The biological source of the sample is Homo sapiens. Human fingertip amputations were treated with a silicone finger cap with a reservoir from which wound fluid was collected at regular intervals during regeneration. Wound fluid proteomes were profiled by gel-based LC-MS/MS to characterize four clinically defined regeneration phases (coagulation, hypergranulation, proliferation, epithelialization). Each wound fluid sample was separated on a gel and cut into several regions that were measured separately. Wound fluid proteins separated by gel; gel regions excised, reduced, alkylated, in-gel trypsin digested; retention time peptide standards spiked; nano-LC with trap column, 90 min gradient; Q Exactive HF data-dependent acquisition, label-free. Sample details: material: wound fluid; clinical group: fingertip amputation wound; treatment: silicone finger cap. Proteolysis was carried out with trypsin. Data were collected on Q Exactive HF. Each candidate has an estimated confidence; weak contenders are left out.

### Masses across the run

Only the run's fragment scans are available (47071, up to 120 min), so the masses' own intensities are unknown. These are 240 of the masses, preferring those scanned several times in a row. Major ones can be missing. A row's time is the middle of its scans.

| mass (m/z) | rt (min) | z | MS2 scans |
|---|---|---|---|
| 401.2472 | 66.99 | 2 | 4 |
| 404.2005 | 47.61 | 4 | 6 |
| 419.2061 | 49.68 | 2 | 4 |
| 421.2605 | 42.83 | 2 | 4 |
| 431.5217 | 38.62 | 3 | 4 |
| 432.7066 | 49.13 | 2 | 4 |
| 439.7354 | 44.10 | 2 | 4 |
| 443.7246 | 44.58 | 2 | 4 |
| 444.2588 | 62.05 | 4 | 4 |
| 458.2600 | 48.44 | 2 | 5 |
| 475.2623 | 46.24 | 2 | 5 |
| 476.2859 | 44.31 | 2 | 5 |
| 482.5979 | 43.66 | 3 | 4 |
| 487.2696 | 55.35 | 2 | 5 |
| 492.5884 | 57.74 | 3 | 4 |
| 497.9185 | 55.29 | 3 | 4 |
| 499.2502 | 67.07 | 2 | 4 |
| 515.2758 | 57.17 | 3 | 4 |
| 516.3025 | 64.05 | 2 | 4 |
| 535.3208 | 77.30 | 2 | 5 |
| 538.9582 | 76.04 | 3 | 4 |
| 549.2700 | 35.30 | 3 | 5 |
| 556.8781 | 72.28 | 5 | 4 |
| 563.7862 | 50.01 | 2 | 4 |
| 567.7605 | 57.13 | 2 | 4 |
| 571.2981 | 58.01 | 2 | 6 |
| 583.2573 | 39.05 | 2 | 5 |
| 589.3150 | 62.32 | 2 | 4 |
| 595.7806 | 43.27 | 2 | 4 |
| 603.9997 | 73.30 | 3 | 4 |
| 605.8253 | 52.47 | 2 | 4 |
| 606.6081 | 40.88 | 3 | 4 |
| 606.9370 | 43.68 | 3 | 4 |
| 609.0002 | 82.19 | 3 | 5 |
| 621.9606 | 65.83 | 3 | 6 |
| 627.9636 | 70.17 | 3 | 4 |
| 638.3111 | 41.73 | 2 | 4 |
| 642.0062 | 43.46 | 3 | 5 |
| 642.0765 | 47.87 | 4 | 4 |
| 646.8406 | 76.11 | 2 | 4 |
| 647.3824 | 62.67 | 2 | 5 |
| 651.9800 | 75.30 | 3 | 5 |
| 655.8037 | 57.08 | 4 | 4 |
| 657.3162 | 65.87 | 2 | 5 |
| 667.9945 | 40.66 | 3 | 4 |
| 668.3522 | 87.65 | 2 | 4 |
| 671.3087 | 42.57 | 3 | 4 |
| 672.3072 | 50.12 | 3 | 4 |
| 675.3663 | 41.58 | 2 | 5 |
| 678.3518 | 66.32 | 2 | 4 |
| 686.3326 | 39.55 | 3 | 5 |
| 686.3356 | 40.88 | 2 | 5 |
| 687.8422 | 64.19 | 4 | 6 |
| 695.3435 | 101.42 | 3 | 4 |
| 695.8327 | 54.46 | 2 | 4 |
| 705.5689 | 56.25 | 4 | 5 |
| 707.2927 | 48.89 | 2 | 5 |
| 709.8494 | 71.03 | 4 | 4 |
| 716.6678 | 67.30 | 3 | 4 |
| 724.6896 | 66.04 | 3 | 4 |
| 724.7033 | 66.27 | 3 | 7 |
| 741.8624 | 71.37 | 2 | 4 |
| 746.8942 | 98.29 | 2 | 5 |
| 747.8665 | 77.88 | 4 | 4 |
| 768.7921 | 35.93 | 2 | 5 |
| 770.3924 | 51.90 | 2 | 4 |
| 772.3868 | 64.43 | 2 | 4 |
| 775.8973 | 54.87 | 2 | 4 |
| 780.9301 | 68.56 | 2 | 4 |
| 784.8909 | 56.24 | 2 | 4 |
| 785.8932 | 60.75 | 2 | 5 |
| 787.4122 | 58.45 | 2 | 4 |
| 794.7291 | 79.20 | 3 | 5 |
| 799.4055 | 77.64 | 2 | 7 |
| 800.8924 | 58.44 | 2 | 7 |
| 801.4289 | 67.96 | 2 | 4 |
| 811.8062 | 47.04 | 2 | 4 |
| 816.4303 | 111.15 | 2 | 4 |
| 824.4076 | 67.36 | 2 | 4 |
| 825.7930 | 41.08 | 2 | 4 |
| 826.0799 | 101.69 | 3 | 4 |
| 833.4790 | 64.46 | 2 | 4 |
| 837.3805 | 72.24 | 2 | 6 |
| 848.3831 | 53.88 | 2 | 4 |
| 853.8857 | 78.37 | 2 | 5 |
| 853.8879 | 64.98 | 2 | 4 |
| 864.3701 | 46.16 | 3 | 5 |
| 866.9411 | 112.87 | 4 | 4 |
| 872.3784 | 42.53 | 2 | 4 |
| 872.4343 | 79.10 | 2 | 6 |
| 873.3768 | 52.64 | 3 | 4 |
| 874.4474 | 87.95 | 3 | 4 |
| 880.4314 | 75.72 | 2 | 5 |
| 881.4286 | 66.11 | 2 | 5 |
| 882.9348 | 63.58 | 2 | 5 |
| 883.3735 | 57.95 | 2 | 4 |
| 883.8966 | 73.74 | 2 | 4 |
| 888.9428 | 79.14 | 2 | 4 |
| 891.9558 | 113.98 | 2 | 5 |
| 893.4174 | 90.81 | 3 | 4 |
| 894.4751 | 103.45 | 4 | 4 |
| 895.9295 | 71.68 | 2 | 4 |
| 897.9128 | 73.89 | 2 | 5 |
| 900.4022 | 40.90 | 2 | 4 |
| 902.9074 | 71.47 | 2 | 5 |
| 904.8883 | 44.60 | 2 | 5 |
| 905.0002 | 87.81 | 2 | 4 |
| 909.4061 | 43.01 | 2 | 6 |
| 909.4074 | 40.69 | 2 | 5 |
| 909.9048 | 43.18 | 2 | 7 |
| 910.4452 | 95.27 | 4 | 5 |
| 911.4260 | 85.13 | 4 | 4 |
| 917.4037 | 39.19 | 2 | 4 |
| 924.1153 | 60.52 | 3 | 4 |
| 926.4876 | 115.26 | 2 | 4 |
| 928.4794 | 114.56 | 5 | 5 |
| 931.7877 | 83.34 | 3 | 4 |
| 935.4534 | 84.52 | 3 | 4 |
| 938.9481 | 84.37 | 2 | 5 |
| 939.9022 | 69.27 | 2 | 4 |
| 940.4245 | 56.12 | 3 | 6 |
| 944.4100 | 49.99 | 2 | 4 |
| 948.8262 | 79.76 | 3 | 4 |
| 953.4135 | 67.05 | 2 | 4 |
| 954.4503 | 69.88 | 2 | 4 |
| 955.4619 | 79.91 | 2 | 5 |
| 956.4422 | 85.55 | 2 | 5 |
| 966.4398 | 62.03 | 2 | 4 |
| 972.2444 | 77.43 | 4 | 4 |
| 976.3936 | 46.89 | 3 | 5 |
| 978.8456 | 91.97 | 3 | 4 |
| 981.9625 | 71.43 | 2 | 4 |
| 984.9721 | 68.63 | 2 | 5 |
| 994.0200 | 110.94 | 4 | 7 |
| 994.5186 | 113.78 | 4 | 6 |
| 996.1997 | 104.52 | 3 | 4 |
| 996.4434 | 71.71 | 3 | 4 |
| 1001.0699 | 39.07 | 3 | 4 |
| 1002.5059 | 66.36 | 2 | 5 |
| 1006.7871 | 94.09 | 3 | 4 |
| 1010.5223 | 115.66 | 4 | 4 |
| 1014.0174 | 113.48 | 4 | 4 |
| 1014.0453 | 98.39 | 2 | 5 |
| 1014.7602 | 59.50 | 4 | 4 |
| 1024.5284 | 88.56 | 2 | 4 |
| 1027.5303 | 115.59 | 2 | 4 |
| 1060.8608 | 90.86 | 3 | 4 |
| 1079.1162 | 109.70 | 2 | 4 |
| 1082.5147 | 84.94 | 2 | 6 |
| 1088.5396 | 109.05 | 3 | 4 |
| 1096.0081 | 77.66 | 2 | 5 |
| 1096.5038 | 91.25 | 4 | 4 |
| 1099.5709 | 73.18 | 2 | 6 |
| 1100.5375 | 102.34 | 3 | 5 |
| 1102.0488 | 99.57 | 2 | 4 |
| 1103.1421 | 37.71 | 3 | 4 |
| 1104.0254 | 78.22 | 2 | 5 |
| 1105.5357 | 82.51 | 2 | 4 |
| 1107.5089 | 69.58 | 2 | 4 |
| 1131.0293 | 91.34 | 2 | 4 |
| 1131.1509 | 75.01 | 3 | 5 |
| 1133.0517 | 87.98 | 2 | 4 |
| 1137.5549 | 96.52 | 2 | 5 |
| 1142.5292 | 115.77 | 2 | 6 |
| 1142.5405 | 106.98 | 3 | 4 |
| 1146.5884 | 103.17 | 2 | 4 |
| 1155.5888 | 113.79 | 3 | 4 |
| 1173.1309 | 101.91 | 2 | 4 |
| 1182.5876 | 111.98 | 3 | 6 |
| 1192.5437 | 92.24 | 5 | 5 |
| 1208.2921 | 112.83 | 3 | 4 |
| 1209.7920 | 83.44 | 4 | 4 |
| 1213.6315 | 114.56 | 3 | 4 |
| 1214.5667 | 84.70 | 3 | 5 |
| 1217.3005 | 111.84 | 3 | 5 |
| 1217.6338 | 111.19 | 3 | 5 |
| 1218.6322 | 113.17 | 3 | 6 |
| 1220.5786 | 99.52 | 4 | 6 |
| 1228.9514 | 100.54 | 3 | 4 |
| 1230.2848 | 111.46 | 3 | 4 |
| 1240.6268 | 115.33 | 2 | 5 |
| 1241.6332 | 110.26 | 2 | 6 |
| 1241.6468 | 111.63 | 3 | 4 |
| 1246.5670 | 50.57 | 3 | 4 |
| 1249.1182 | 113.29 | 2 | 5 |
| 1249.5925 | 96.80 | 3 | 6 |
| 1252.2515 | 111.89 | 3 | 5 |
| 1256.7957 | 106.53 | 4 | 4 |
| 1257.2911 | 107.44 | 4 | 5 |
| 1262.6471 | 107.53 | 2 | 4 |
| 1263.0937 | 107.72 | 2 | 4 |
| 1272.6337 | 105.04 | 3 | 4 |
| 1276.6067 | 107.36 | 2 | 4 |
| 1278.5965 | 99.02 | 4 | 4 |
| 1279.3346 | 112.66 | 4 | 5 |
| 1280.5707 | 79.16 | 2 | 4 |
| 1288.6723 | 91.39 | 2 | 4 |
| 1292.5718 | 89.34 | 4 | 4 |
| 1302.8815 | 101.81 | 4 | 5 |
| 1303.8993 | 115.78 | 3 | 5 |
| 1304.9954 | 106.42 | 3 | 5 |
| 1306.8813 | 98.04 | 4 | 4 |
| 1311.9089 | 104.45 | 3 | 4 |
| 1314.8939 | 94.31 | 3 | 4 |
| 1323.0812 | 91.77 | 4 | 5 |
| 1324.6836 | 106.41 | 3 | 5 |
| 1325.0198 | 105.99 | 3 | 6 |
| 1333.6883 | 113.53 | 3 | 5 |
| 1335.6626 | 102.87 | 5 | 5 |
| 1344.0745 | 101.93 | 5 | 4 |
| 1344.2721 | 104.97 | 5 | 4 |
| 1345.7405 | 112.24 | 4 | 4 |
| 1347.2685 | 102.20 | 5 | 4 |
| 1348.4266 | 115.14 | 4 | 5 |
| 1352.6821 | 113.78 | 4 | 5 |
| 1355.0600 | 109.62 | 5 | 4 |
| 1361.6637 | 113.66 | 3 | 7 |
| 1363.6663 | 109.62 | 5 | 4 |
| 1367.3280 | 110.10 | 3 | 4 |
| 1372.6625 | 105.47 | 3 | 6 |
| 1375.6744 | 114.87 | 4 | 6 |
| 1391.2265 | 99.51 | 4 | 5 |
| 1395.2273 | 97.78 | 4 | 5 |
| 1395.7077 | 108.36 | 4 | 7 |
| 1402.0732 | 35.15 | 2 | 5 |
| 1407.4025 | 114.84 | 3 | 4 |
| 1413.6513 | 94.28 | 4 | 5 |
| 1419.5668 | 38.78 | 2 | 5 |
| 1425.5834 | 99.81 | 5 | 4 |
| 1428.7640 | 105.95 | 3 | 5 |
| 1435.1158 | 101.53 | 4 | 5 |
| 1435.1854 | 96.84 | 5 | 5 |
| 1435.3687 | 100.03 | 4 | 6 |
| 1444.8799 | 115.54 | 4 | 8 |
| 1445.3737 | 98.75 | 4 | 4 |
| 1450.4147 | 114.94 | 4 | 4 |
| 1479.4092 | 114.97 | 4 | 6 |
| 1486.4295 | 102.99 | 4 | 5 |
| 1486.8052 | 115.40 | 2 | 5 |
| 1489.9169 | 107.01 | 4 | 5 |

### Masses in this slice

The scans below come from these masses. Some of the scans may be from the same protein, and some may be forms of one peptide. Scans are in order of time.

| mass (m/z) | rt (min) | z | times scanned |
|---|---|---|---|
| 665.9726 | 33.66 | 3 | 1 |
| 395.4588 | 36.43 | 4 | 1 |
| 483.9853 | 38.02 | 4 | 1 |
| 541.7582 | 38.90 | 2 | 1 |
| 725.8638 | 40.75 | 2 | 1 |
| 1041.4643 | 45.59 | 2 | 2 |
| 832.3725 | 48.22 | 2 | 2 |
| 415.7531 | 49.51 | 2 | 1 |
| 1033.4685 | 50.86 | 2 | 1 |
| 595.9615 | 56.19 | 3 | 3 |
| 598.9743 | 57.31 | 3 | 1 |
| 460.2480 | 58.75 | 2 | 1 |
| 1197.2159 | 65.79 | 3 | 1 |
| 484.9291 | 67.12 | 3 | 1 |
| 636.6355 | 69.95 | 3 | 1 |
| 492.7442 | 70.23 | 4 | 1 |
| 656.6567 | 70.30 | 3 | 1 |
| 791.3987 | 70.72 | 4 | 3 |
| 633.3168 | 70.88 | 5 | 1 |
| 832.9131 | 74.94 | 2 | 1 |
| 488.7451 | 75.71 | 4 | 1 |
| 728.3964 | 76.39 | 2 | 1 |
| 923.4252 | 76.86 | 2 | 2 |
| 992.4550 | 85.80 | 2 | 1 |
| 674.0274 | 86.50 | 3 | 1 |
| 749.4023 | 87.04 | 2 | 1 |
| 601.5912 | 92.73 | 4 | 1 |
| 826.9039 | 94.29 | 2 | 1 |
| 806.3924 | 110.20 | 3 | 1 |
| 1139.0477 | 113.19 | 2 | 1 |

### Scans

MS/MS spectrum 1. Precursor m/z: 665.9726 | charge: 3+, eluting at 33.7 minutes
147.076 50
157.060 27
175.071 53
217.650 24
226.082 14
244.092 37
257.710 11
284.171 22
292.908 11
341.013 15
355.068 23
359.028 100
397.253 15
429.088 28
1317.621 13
Candidate sequences: {"SSSSSSRSYTSHTN(+0.98)EIHK": "60%"}
Source protein: Complement component C7 (C7, P10643), if the peptide is right
Matched peaks:
* 147.08 = a2
* 157.06 = b2-H2O
* 175.07 = b2
* 244.09 = b3-H2O
* 284.17 = y2
* 397.25 = y3
* 1317.62 = y11

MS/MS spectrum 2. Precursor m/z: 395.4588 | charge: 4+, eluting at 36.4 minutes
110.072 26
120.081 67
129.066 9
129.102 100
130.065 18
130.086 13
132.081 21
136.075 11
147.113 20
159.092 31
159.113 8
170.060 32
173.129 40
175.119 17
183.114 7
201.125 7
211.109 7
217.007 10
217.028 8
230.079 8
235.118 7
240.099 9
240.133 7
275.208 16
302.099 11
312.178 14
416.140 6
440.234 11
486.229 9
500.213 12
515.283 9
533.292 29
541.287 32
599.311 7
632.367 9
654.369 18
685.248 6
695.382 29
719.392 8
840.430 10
Candidate sequences: {"LKQNDFNSVEEKK": "99%"}
Source protein: Complement component C7 (C7, P10643)
Matched peaks:
* 120.08 = imm(F)
* 129.10 = y1-H2O
* 130.09 = y1-NH3
* 147.11 = y1
* 275.21 = y2
* 486.23 = KQND internal
* 515.28 = y4-H2O
* 533.29 = y4
* 599.31 = b5
* 632.37 = y5
* 719.39 = y6

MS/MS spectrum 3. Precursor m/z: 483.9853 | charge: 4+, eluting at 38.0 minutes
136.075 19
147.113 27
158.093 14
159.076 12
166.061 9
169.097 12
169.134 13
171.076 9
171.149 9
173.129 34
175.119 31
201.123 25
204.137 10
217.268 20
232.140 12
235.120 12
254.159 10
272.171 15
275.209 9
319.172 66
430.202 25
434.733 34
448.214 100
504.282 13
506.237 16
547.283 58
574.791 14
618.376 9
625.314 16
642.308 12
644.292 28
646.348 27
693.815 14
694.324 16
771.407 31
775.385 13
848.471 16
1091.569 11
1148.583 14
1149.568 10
Candidate sequences: {"RPM(+15.99)KDETHFEVVESGR": "99%"}
Source protein: von Willebrand factor (VWF, P04275)
Matched peaks:
* 158.09 = y1-NH3
* 175.12 = y1
* 232.14 = y2
* 254.16 = b2
* 319.17 = y3
* 430.20 = y4-H2O
* 448.21 = y4
* 506.24 = b8++
* 547.28 = y5
* 644.29 = b10++
* 646.35 = y6
* 693.82 = b11++
* 775.39 = y7

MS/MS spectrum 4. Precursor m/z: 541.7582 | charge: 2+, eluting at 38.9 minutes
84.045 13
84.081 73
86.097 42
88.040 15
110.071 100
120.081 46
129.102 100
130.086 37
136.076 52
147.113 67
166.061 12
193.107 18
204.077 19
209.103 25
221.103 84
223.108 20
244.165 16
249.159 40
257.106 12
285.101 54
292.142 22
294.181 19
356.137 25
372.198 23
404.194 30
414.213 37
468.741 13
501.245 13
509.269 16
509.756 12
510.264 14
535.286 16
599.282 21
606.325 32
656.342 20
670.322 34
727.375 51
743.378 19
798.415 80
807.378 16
Candidate sequences: {"M(+15.99)HAAFGGTFK": "99%"}
Source protein: Phospholipid transfer protein (PLTP, P55058)
Matched peaks:
* 84.08 = imm(K-NH3)
* 110.07 = imm(H)
* 120.08 = imm(F)
* 129.10 = y1-H2O
* 130.09 = y1-NH3
* 147.11 = y1
* 221.10 = b2-CH4SO
* 257.11 = a2
* 285.10 = b2
* 292.14 = b3-CH4SO
* 294.18 = y2
* 356.14 = b3
* 509.27 = y5
* 509.76 = prec-CH4SO++
* 656.34 = y6
* 727.38 = y7
* 798.42 = y8
Likely co-fragmented peptide: LYHAFSAM(+15.99)K (2+, m/z 542.27): b3 414.21, y5 599.28, y6 670.32, y7 807.38

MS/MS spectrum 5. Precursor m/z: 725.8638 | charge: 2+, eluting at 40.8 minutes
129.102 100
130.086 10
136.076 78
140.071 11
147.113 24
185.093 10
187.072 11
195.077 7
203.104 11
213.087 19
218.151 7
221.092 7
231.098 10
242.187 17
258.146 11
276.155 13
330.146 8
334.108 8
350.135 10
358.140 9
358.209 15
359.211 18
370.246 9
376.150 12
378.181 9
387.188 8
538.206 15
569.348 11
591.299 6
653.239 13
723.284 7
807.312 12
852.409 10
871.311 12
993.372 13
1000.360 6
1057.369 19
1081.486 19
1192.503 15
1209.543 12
Candidate sequences: {"LKQNDFNSVEEK": "99%"}
Source protein: Complement component C7 (C7, P10643)
Matched peaks:
* 129.10 = y1-H2O
* 130.09 = y1-NH3
* 147.11 = y1
* 242.19 = b2
* 258.15 = y2-H2O
* 276.16 = y2
* 370.25 = b3
* 387.19 = y3-H2O
* 591.30 = y5
* 852.41 = y7
* 1081.49 = y9
* 1192.50 = y10-NH3
* 1209.54 = y10
Likely co-fragmented peptide: ETYGEM(+15.99)ADC(+57.02)C(+57.02)AK (2+, m/z 725.77): y2 218.15, b2 231.10, y3 378.18, y5 653.24, y7 871.31, y8 1000.36, y9 1057.37

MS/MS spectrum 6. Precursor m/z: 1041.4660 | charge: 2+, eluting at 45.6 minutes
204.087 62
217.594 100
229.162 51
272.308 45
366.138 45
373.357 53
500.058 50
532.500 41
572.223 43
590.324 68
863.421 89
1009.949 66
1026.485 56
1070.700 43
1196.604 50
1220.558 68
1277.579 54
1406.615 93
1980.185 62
Candidate sequences: {"TGQEM(+15.99)IEGGHYASDNVTTR": "90%"}
Source protein: Spectrin alpha chain, erythrocytic 1 (SPTA1, P02549)
Matched peaks:
* 590.32 = y5
* 863.42 = y8
* 1026.49 = y9
* 1220.56 = y11
* 1277.58 = y12
* 1406.62 = y13

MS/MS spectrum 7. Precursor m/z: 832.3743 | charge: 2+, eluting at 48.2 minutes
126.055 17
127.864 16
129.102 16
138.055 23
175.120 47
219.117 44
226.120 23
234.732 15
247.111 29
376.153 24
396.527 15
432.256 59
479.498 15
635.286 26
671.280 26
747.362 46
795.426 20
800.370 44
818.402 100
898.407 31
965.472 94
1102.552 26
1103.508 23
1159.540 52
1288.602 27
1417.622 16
Candidate sequences: {"M(+15.99)VEEGHFAAEDVASR": "99%"}
Source protein: Spectrin alpha chain, erythrocytic 1 (SPTA1, P02549)
Matched peaks:
* 175.12 = y1
* 219.12 = a2
* 247.11 = b2
* 376.15 = b3
* 432.26 = y4
* 747.36 = y7
* 800.37 = prec-CH4SO++
* 818.40 = y8
* 965.47 = y9
* 1159.54 = y11
* 1288.60 = y12
* 1417.62 = y13

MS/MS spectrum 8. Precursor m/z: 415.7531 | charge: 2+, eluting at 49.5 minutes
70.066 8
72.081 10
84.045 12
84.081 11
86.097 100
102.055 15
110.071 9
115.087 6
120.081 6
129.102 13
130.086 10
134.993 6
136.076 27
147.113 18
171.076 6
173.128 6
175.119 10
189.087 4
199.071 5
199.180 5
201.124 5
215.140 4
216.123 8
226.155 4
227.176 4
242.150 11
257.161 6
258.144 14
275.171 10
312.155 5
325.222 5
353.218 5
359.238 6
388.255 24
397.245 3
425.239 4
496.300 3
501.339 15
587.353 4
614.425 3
Candidate sequences: {"ESLLLQK": "99%"}
Source protein: Spectrin alpha chain, erythrocytic 1 (SPTA1, P02549)
Matched peaks:
* 84.05 = imm(E-H2O)
* 84.08 = imm(K-NH3)
* 86.10 = imm(L/I)
* 102.06 = a1
* 129.10 = y1-H2O
* 130.09 = y1-NH3
* 147.11 = y1
* 173.13 = SL-CO internal
* 189.09 = a2
* 199.07 = b2-H2O
* 199.18 = LL-CO internal
* 201.12 = SL internal
* 227.18 = LL internal
* 242.15 = LQ internal
* 257.16 = y2-H2O
* 258.14 = y2-NH3
* 275.17 = y2
* 312.16 = b3-H2O
* 388.26 = y3
* 425.24 = b4-H2O
* 501.34 = y4
* 614.43 = y5

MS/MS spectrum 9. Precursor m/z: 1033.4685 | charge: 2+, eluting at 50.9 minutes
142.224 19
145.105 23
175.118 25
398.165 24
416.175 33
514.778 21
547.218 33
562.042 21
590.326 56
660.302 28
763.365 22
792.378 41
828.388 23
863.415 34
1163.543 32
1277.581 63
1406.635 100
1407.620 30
Relative to scan 6, this peptide measures about 15.99 Da lighter. Recurring here: scan 6's y5, y8, y12 and y13.
Candidate sequences: {"TGQEMIEGGHYASDNVTTR": "99%"}
Source protein: Spectrin alpha chain, erythrocytic 1 (SPTA1, P02549)
Matched peaks:
* 175.12 = y1
* 398.17 = b4-H2O
* 416.18 = b4
* 547.22 = b5
* 590.33 = y5
* 660.30 = b6
* 792.38 = y7
* 863.42 = y8
* 1163.54 = y10
* 1277.58 = y12
* 1406.64 = y13

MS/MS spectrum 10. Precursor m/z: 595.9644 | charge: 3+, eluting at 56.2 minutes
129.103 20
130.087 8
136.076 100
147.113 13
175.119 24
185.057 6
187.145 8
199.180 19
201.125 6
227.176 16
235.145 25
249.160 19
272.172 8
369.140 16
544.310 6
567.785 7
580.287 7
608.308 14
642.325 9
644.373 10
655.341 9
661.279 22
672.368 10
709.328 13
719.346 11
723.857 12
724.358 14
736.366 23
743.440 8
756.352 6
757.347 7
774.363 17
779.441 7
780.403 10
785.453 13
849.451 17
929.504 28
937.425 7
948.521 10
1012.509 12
Candidate sequences: {"DDSKNTLYLQM(+15.99)NSLK": "90%"}
Source protein: Immunoglobulin heavy variable 3-15 (IGHV3-15, A0A0B4J1V0)
Matched peaks:
* 129.10 = y1-H2O
* 130.09 = y1-NH3
* 136.08 = imm(Y)
* 147.11 = y1
* 201.13 = SL internal
* 544.31 = y5-CH4SO
* 608.31 = y5
* 661.28 = b6
* 672.37 = y6-CH4SO
* 719.35 = y6-NH3
* 736.37 = y6
* 756.35 = b7-H2O
* 774.36 = b7
* 785.45 = y7-CH4SO
* 849.45 = y7
* 937.43 = b8
* 948.52 = y8-CH4SO
* 1012.51 = y8

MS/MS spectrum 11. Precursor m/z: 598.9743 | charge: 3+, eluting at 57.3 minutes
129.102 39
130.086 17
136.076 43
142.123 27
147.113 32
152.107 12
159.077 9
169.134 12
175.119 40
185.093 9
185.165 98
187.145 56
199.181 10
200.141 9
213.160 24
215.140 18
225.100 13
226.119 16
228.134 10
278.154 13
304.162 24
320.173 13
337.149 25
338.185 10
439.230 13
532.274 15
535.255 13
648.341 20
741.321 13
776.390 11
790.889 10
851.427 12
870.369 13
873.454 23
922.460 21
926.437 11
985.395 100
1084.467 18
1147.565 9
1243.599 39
Candidate sequences: {"LTLSHPSDAPQIQEMK": "99%"}
Source protein: Spectrin alpha chain, erythrocytic 1 (SPTA1, P02549)
Matched peaks:
* 129.10 = y1-H2O
* 130.09 = y1-NH3
* 147.11 = y1
* 187.15 = a2
* 215.14 = b2
* 278.15 = y2
* 320.17 = LSH-H2O internal
* 338.19 = LSH internal
* 439.23 = TLSH internal
* 535.26 = y4
* 648.34 = y5
* 776.39 = y6
* 790.89 = y14++
* 851.43 = b8
* 873.45 = y7
* 922.46 = b9
* 1147.57 = b11
* 1243.60 = y11
Likely co-fragmented peptide: LVDEDMNSFK (2+, m/z 599.28): b2 213.16, y6 741.32, y7 870.37, y8 985.40, y9 1084.47

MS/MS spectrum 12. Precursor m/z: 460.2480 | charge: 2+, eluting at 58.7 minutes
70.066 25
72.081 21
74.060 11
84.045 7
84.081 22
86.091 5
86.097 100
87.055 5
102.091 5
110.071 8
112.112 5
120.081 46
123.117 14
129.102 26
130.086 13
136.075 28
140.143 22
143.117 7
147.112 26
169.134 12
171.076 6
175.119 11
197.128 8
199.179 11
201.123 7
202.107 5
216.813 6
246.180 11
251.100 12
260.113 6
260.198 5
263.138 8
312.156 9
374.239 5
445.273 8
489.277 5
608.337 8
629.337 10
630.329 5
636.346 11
Candidate sequences: {"(+26.02)-LGDYANLK": "85%"}
Source protein: Spectrin alpha chain, erythrocytic 1 (SPTA1, P02549)
Matched peaks:
* 84.08 = imm(K-NH3)
* 86.10 = imm(L/I)
* 87.06 = imm(N)
* 112.11 = a1
* 129.10 = y1-H2O
* 130.09 = y1-NH3
* 136.08 = imm(Y)
* 147.11 = y1
* 169.13 = a2
* 197.13 = b2
* 260.20 = y2
* 312.16 = b3
* 374.24 = y3
* 445.27 = y4
* 608.34 = y5

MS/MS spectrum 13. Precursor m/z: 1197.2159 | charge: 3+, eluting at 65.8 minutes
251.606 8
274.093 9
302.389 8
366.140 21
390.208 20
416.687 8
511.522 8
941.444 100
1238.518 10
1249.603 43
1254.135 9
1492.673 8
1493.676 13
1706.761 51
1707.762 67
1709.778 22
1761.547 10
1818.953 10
Candidate sequences: no confident match

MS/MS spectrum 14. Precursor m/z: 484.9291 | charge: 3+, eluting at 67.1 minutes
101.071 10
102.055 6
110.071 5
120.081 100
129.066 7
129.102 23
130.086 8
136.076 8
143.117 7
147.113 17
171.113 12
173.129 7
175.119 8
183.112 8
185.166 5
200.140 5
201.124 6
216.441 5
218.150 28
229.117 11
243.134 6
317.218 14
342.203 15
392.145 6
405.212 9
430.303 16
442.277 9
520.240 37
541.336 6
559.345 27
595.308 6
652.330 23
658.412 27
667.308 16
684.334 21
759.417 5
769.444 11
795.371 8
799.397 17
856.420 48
Candidate sequences: {"KFEDFQVELVAK": "99%"}
Source protein: Spectrin alpha chain, erythrocytic 1 (SPTA1, P02549)
Matched peaks:
* 101.07 = imm(Q)
* 102.06 = imm(E)
* 120.08 = imm(F)
* 129.10 = y1-H2O
* 130.09 = y1-NH3
* 147.11 = y1
* 200.14 = y2-H2O
* 201.12 = y2-NH3
* 218.15 = y2
* 229.12 = VE internal
* 243.13 = EL internal
* 317.22 = y3
* 342.20 = VEL internal
* 392.15 = FED internal
* 405.21 = b3
* 430.30 = y4
* 520.24 = b4
* 541.34 = y5-H2O
* 559.35 = y5
* 658.41 = y6
* 667.31 = b5
* 769.44 = y7-NH3
* 795.37 = b6
Likely co-fragmented peptide: IGFGSFVDK (2+, m/z 485.26): b2 171.11, y5 595.31, y6 652.33, y7 799.40, y8 856.42

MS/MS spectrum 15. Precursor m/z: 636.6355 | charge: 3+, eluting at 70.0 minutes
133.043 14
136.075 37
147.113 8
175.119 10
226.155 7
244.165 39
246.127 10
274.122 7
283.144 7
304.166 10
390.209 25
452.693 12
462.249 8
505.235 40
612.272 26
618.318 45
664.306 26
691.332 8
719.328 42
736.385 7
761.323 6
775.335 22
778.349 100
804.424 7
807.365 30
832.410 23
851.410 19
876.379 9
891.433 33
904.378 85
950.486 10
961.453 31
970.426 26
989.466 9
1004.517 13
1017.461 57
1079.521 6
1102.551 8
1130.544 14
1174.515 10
Candidate sequences: {"(+42.01)-AASSSEISEMKGVEESPK": "60%"}
Source protein: Proline-rich transmembrane protein 2 (PRRT2, Q7Z6L0), if the peptide is right
Matched peaks:
* 147.11 = y1
* 226.16 = y2-H2O
* 244.17 = y2
* 775.34 = b8
* 904.38 = b9
* 1004.52 = y9

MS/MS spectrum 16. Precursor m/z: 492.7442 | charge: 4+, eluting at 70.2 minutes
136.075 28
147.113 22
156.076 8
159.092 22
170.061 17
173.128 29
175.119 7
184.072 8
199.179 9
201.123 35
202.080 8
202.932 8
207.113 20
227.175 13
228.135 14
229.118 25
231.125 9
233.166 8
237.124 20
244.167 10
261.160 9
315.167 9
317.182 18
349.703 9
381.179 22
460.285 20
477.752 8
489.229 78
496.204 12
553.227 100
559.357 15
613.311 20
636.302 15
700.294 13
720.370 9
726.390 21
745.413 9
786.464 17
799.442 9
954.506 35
Candidate sequences: {"KHEAFLLDLNSFGDSM(+15.99)K": "99%"}
Source protein: Spectrin alpha chain, erythrocytic 1 (SPTA1, P02549)
Matched peaks:
* 147.11 = y1
* 315.17 = LNS internal
* 317.18 = y3-CH4SO
* 381.18 = y3
* 477.75 = b8++
* 489.23 = y5-CH4SO
* 496.20 = y4
* 553.23 = y5
* 613.31 = b5
* 700.29 = y6
* 726.39 = b6
* 954.51 = b8

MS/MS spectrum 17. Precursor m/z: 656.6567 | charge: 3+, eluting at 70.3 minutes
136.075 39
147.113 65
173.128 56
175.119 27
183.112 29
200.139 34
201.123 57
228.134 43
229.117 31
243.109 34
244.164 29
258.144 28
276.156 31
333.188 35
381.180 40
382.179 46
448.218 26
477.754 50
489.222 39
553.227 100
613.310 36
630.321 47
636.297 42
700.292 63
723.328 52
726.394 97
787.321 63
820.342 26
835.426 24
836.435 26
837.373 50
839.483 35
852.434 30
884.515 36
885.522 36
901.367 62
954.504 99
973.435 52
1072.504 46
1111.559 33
Same neutral mass as scan 16, at another charge and at about the same time. The peaks in common include that scan's b5, b6, b8, b8++, y1, y3, y5 and y6.
Candidate sequences: {"KHEAFLLDLNSFGDSM(+15.99)K": "99%"}
Source protein: Spectrin alpha chain, erythrocytic 1 (SPTA1, P02549)
Matched peaks:
* 147.11 = y1
* 381.18 = y3
* 477.75 = b8++
* 553.23 = y5
* 613.31 = b5
* 636.30 = y6-CH4SO
* 700.29 = y6
* 723.33 = y7-CH4SO
* 726.39 = b6
* 787.32 = y7
* 837.37 = y8-CH4SO
* 839.48 = b7
* 901.37 = y8
* 954.50 = b8

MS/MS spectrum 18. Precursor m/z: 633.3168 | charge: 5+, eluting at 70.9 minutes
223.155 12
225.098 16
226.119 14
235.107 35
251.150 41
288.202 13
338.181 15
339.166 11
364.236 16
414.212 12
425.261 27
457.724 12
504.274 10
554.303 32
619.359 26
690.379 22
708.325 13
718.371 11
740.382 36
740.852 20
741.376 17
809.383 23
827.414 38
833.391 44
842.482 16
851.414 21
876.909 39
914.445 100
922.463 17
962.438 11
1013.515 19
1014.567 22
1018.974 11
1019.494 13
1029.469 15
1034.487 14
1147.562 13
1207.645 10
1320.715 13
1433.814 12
Relative to scan 11, this peptide measures about 1367.65 Da heavier. Shared peaks include scan 11's b8, b9 and b11.
Candidate sequences: {"LTLSHPSDAPQIQEM(+15.99)KEDLVSSWEHIR": "90%"}
Source protein: Spectrin alpha chain, erythrocytic 1 (SPTA1, P02549)
Matched peaks:
* 223.16 = HI-CO internal
* 225.10 = SH internal
* 226.12 = PQ internal
* 251.15 = HI internal
* 288.20 = y2
* 338.18 = LSH internal
* 414.21 = y6++
* 425.26 = y3
* 457.72 = y7++
* 554.30 = y4
* 740.38 = y5
* 741.38 = y12-NH3++
* 827.41 = y6
* 851.41 = b8
* 914.45 = y7
* 922.46 = b9
* 1013.52 = y8
* 1018.97 = b18++
* 1147.56 = b11

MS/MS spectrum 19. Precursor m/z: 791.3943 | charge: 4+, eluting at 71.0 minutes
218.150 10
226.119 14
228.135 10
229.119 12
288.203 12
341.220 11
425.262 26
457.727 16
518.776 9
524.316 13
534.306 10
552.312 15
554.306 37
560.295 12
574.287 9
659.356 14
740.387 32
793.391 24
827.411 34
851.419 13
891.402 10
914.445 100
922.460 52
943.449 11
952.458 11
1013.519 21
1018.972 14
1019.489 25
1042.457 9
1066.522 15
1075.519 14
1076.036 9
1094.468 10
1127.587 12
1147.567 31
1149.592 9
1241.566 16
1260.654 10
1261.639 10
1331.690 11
Same neutral mass as scan 18, in a different charge state and at about the same time. The peaks in common include scan 18's y2, y3, y4, y5, y6, y7, y7++ and y8.
Candidate sequences: {"LTLSHPSDAPQIQEM(+15.99)KEDLVSSWEHIR": "99%"}
Source protein: Spectrin alpha chain, erythrocytic 1 (SPTA1, P02549)
Matched peaks:
* 226.12 = PQ internal
* 229.12 = DL internal
* 288.20 = y2
* 425.26 = y3
* 457.73 = y7++
* 524.32 = a5
* 534.31 = b5-H2O
* 552.31 = b5
* 554.31 = y4
* 574.29 = b11++
* 740.39 = y5
* 827.41 = y6
* 851.42 = b8
* 914.45 = y7
* 922.46 = b9
* 943.45 = y15-NH3++
* 952.46 = b17-H2O++
* 1013.52 = y8
* 1018.97 = b18++
* 1066.52 = b19-H2O++
* 1075.52 = b19++
* 1147.57 = b11
* 1260.65 = b12

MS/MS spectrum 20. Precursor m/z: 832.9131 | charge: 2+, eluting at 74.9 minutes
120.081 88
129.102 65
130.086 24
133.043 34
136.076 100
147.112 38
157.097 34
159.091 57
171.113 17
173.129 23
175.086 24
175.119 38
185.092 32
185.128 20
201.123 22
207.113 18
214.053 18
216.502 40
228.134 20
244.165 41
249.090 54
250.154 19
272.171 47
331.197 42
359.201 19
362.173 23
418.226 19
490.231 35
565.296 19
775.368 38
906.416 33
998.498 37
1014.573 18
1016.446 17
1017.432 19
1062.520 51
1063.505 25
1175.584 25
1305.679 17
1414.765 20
Candidate sequences: {"TM(+15.99)LQIGVMPM(+15.99)LNER": "98%"}
Source protein: Phospholipid transfer protein (PLTP, P55058)
Matched peaks:
* 175.12 = y1
* 185.09 = b2-CH4SO
* 249.09 = b2
* 362.17 = b3
* 490.23 = b4
* 775.37 = y6
* 906.42 = y7
* 1062.52 = y9
* 1175.58 = y10

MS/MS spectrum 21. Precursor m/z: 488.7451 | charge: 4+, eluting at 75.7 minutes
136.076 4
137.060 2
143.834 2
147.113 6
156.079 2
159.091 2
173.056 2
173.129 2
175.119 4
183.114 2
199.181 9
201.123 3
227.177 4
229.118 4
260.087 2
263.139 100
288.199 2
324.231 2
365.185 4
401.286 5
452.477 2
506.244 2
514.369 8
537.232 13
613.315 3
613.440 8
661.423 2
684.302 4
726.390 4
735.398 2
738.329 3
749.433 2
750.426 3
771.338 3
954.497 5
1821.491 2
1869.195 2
Against scan 16, the neutral mass is about 16.00 Da lighter. Recurring here: that scan's b5, b6, b8 and y1. Shifted by that mass: scan 16's y3 to 365.19, y5 to 537.23, y6 to 684.30.
Candidate sequences: {"KHEAFLLDLNSFGDSMK": "99%"}
Source protein: Spectrin alpha chain, erythrocytic 1 (SPTA1, P02549)
Matched peaks:
* 147.11 = y1
* 365.19 = y3
* 537.23 = y5
* 613.32 = b5
* 684.30 = y6
* 726.39 = b6
* 771.34 = y7
* 954.50 = b8

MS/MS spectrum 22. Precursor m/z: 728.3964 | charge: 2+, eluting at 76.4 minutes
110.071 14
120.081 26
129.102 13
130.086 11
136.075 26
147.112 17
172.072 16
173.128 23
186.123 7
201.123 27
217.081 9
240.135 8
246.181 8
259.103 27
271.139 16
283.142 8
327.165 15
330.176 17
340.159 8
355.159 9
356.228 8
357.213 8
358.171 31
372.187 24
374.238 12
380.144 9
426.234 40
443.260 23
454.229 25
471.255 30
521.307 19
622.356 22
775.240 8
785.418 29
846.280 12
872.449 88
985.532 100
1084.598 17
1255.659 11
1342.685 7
Candidate sequences: {"LSGNVLSYTFQVK": "99%"}
Source protein: Complement component C7 (C7, P10643)
Matched peaks:
* 120.08 = imm(F)
* 129.10 = y1-H2O
* 130.09 = y1-NH3
* 136.08 = imm(Y)
* 147.11 = y1
* 172.07 = GN internal
* 173.13 = a2
* 201.12 = b2
* 240.14 = b3-H2O
* 246.18 = y2
* 259.10 = SGN internal
* 271.14 = GNV internal
* 355.16 = b4-NH3
* 356.23 = y3-H2O
* 357.21 = y3-NH3
* 358.17 = SGNV internal
* 372.19 = b4
* 374.24 = y3
* 443.26 = a5
* 454.23 = b5-NH3
* 471.26 = b5
* 521.31 = y4
* 622.36 = y5
* 785.42 = y6
* 872.45 = y7
* 985.53 = y8
* 1084.60 = y9
* 1255.66 = y11
* 1342.69 = y12

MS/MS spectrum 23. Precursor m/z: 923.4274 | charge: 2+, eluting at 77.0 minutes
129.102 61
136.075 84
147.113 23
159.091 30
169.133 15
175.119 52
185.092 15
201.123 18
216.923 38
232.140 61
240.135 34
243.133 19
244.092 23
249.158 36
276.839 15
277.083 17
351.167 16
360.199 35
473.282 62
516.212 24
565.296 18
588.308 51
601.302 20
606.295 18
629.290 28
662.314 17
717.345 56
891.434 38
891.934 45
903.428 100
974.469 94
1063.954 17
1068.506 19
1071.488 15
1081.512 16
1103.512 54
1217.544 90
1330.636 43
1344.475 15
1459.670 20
Candidate sequences: {"(-17.03)-QKM(+15.99)ELNEAWEDLQGR": "99%"}
Source protein: Spectrin alpha chain, erythrocytic 1 (SPTA1, P02549)
Matched peaks:
* 159.09 = imm(W)
* 175.12 = y1
* 232.14 = y2
* 240.14 = b2
* 243.13 = EL internal
* 244.09 = NE internal
* 277.08 = M(+15.99)E internal
* 360.20 = y3
* 473.28 = y4
* 516.21 = b4
* 565.30 = b5-CH4SO
* 588.31 = y5
* 601.30 = a5
* 629.29 = b5
* 717.35 = y6
* 903.43 = y7
* 974.47 = y8
* 1103.51 = y9
* 1217.54 = y10
* 1330.64 = y11
* 1459.67 = y12

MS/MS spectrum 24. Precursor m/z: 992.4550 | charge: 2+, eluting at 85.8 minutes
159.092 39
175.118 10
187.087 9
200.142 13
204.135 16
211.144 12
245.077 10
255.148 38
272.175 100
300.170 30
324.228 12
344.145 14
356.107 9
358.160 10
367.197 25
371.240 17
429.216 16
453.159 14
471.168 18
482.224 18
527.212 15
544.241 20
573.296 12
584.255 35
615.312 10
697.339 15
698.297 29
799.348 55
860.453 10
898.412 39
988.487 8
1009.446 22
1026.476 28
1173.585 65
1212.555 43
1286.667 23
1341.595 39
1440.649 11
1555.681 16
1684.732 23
Candidate sequences: {"WLEDVEWQVTSEDYGK": "99%"}
Source protein: Spectrin alpha chain, erythrocytic 1 (SPTA1, P02549)
Matched peaks:
* 159.09 = imm(W)
* 204.14 = y2
* 245.08 = ED internal
* 272.18 = a2
* 300.17 = b2
* 344.15 = EDV internal
* 358.16 = LED internal
* 367.20 = y3
* 429.22 = b3
* 482.22 = y4
* 544.24 = b4
* 698.30 = y6
* 799.35 = y7
* 898.41 = y8
* 1009.45 = y9-NH3
* 1026.48 = y9
* 1212.56 = y10
* 1341.60 = y11
* 1440.65 = y12
* 1555.68 = y13
* 1684.73 = y14

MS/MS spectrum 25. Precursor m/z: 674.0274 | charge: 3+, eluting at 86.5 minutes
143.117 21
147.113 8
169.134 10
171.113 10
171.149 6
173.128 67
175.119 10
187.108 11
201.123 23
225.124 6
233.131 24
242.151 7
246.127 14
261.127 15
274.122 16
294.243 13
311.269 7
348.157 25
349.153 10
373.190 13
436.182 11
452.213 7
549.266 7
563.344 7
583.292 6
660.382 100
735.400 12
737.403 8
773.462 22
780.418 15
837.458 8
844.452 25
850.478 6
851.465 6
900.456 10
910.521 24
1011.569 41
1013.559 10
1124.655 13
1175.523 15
Candidate sequences: {"SLM(+15.99)LSYNAITHLPAGIFR": "99%"}
Source protein: Carboxypeptidase N subunit 2 (CPN2, P22792)
Matched peaks:
* 143.12 = GI-CO internal
* 171.11 = GI internal
* 173.13 = a2
* 175.12 = y1
* 201.12 = b2
* 233.13 = LM(+15.99)-CO internal
* 242.15 = AGI internal
* 261.13 = LM(+15.99) internal
* 348.16 = b3
* 436.18 = SYNA internal
* 660.38 = y6
* 773.46 = y7
* 780.42 = y14++
* 910.52 = y8
* 1011.57 = y9
* 1124.66 = y10

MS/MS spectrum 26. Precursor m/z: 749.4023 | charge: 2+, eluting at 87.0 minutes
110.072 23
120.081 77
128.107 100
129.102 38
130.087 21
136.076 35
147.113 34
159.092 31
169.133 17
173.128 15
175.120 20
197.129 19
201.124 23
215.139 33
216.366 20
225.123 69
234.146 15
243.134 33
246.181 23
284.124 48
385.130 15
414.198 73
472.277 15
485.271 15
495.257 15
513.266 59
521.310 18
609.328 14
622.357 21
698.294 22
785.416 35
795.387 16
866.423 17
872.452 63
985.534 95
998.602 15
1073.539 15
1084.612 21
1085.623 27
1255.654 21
Against scan 22, this peptide measures about 42.01 Da heavier. The peaks in common include that scan's y2, y4, y5, y6, y7, y8, y9 and y11. Shifted by that mass: scan 22's b2 to 243.13, b4 to 414.20, b5 to 513.27.
Candidate sequences: {"(+42.01)-LSGNVLSYTFQVK": "85%"}
Source protein: Complement component C7 (C7, P10643)
Matched peaks:
* 120.08 = imm(F)
* 128.11 = a1
* 129.10 = y1-H2O
* 130.09 = y1-NH3
* 136.08 = imm(Y)
* 147.11 = y1
* 173.13 = LS-CO internal
* 201.12 = LS internal
* 215.14 = a2
* 225.12 = b2-H2O
* 243.13 = b2
* 246.18 = y2
* 414.20 = b4
* 485.27 = a5
* 495.26 = b5-H2O
* 513.27 = b5
* 521.31 = y4
* 609.33 = b6-NH3
* 622.36 = y5
* 785.42 = y6
* 872.45 = y7
* 985.53 = y8
* 1084.61 = y9
* 1085.62 = y9 iso1
* 1255.65 = y11

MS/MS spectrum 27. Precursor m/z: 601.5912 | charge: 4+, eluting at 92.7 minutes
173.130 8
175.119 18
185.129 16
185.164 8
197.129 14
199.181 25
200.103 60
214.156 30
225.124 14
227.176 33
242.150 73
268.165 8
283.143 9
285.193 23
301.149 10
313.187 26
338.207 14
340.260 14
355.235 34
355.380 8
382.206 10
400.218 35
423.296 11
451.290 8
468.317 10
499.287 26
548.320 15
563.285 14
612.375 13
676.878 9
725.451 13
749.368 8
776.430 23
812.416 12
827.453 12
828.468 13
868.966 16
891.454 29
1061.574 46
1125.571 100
Candidate sequences: {"AGALQLLLVGDKVPHDLDM(+15.99)LLR": "90%"}
Source protein: Phospholipid transfer protein (PLTP, P55058)
Matched peaks:
* 175.12 = y1
* 200.10 = b3
* 242.15 = GAL internal
* 285.19 = a4
* 301.15 = GDK internal
* 313.19 = b4
* 340.26 = LLL internal
* 355.24 = LQL internal
* 400.22 = VGDK internal
* 468.32 = LQLL internal
* 548.32 = y4
* 563.29 = y9++
* 676.88 = y11++
* 776.43 = y6
* 812.42 = y14++
* 827.45 = y7-CH4SO
* 868.97 = y15++
* 891.45 = y7
* 1061.57 = y9-CH4SO
* 1125.57 = y9

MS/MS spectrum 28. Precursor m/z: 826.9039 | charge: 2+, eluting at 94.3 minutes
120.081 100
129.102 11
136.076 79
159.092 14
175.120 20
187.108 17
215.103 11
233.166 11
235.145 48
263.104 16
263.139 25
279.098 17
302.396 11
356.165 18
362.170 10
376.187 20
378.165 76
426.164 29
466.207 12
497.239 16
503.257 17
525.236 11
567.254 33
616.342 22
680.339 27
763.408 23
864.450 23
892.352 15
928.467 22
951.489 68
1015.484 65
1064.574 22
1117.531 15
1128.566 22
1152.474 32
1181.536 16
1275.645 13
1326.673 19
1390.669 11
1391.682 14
Candidate sequences: {"VYDFLSTFITSGM(+15.99)R": "99%"}
Source protein: Phospholipid transfer protein (PLTP, P55058)
Matched peaks:
* 120.08 = imm(F)
* 136.08 = imm(Y)
* 175.12 = y1
* 235.15 = a2
* 263.10 = DF internal
* 263.14 = b2
* 279.10 = YD internal
* 376.19 = DFL internal
* 378.17 = b3
* 426.16 = YDF internal
* 466.21 = y4
* 497.24 = a4
* 503.26 = y5-CH4SO
* 525.24 = b4
* 567.25 = y5
* 616.34 = y6-CH4SO
* 680.34 = y6
* 763.41 = y7-CH4SO
* 928.47 = y8
* 951.49 = y9-CH4SO
* 1015.48 = y9
* 1064.57 = y10-CH4SO
* 1128.57 = y10
* 1275.65 = y11
* 1326.67 = y12-CH4SO
* 1390.67 = y12
* 1391.68 = y12 iso1

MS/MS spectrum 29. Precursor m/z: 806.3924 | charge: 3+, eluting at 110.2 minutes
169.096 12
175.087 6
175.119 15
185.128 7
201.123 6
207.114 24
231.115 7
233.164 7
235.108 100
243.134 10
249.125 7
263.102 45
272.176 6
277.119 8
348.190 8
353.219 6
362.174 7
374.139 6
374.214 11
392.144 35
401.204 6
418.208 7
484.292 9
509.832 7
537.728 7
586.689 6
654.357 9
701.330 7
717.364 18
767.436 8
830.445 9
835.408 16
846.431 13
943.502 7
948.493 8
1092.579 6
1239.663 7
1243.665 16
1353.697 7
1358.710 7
Candidate sequences: {"DFEFWLSEAETLLAM(+15.99)KDQAR isolated at M+1": "90%"}
Source protein: Spectrin alpha chain, erythrocytic 1 (SPTA1, P02549)
Matched peaks:
* 175.12 = y1
* 185.13 = LA internal
* 201.12 = LS internal
* 235.11 = a2
* 249.13 = FE-CO internal
* 263.10 = b2
* 277.12 = FE internal
* 374.21 = y3
* 392.14 = b3
* 401.20 = LSEA internal
* 418.21 = y7++
* 835.41 = y7
* 846.43 = y15++
* 948.49 = y8

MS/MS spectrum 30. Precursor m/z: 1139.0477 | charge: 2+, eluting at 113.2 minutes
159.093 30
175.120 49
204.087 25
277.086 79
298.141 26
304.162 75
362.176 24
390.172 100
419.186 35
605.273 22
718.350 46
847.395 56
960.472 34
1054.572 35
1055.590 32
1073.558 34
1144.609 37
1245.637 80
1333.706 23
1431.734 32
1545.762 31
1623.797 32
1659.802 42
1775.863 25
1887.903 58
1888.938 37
Candidate sequences: {"M(+15.99)EILDNNWTALLELWDER": "99%"}
Source protein: Spectrin alpha chain, erythrocytic 1 (SPTA1, P02549)
Matched peaks:
* 159.09 = imm(W)
* 175.12 = y1
* 277.09 = b2
* 304.16 = y2
* 362.18 = a3
* 390.17 = b3
* 419.19 = y3
* 605.27 = y4
* 718.35 = y5
* 847.40 = y6
* 960.47 = y7
* 1073.56 = y8
* 1144.61 = y9
* 1245.64 = y10
* 1431.73 = y11
* 1545.76 = y12
* 1659.80 = y13
* 1887.90 = y15

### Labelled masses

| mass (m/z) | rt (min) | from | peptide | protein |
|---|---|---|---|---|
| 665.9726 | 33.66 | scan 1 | SSSSSSRSYTSHTN(+0.98)EIHK (uncertain) | C7, if the peptide is right |
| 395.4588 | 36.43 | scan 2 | LKQNDFNSVEEKK | C7 |
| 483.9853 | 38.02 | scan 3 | RPM(+15.99)KDETHFEVVESGR | VWF |
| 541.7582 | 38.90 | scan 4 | M(+15.99)HAAFGGTFK | PLTP |
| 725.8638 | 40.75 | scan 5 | LKQNDFNSVEEK | C7 |
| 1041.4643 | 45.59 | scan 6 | TGQEM(+15.99)IEGGHYASDNVTTR | SPTA1 |
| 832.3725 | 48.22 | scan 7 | M(+15.99)VEEGHFAAEDVASR | SPTA1 |
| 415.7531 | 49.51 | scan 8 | ESLLLQK | SPTA1 |
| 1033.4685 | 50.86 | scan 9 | TGQEMIEGGHYASDNVTTR | SPTA1 |
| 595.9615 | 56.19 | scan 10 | DDSKNTLYLQM(+15.99)NSLK | IGHV3-15 |
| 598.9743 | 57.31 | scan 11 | LTLSHPSDAPQIQEMK | SPTA1 |
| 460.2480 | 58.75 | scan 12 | (+26.02)-LGDYANLK | SPTA1 |
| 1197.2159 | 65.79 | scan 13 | not assigned | - |
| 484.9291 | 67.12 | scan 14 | KFEDFQVELVAK | SPTA1 |
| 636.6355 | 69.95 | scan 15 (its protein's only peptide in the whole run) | (+42.01)-AASSSEISEMKGVEESPK (uncertain) | PRRT2, if the peptide is right (rests on one peptide) |
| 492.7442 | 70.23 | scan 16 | KHEAFLLDLNSFGDSM(+15.99)K | SPTA1 |
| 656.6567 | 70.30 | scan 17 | KHEAFLLDLNSFGDSM(+15.99)K | SPTA1 |
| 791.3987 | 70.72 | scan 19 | LTLSHPSDAPQIQEM(+15.99)KEDLVSSWEHIR | SPTA1 |
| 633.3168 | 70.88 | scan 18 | LTLSHPSDAPQIQEM(+15.99)KEDLVSSWEHIR | SPTA1 |
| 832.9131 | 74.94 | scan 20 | TM(+15.99)LQIGVMPM(+15.99)LNER | PLTP |
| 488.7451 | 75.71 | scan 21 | KHEAFLLDLNSFGDSMK | SPTA1 |
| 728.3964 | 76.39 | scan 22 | LSGNVLSYTFQVK | C7 |
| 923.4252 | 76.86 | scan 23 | (-17.03)-QKM(+15.99)ELNEAWEDLQGR | SPTA1 |
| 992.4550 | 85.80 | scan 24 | WLEDVEWQVTSEDYGK | SPTA1 |
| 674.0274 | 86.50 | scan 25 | SLM(+15.99)LSYNAITHLPAGIFR | CPN2 |
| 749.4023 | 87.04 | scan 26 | (+42.01)-LSGNVLSYTFQVK | C7 |
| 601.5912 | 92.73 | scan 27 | AGALQLLLVGDKVPHDLDM(+15.99)LLR | PLTP |
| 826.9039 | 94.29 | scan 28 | VYDFLSTFITSGM(+15.99)R | PLTP |
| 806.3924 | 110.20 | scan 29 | DFEFWLSEAETLLAM(+15.99)KDQAR isolated at M+1 | SPTA1 |
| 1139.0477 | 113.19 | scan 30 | M(+15.99)EILDNNWTALLELWDER | SPTA1 |

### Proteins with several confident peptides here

- Scans 2, 5, 22 and 26: 3 peptides of Complement component C7 (C7, P10643). These scans cover residues 179-191 and 324-336 of its 843 residues. Scan 1 may belong here too.
- Scans 4, 20, 27 and 28: 4 peptides of Phospholipid transfer protein (PLTP, P55058). These scans cover residues 153-162, 164-177, 283-304 and 416-429 of its 493 residues.
- Scans 6, 7, 8, 9, 11, 12, 14, 16, 17, 18, 19, 21, 23, 24, 29 and 30: 12 peptides of Spectrin alpha chain, erythrocytic 1 (SPTA1, P02549). These scans cover residues 199-210, 330-356, 451-468, 580-586, 643-661, 702-717, 859-873, 940-956, 1263-1277, 1496-1503 and 1618-1637 of its 2419 residues.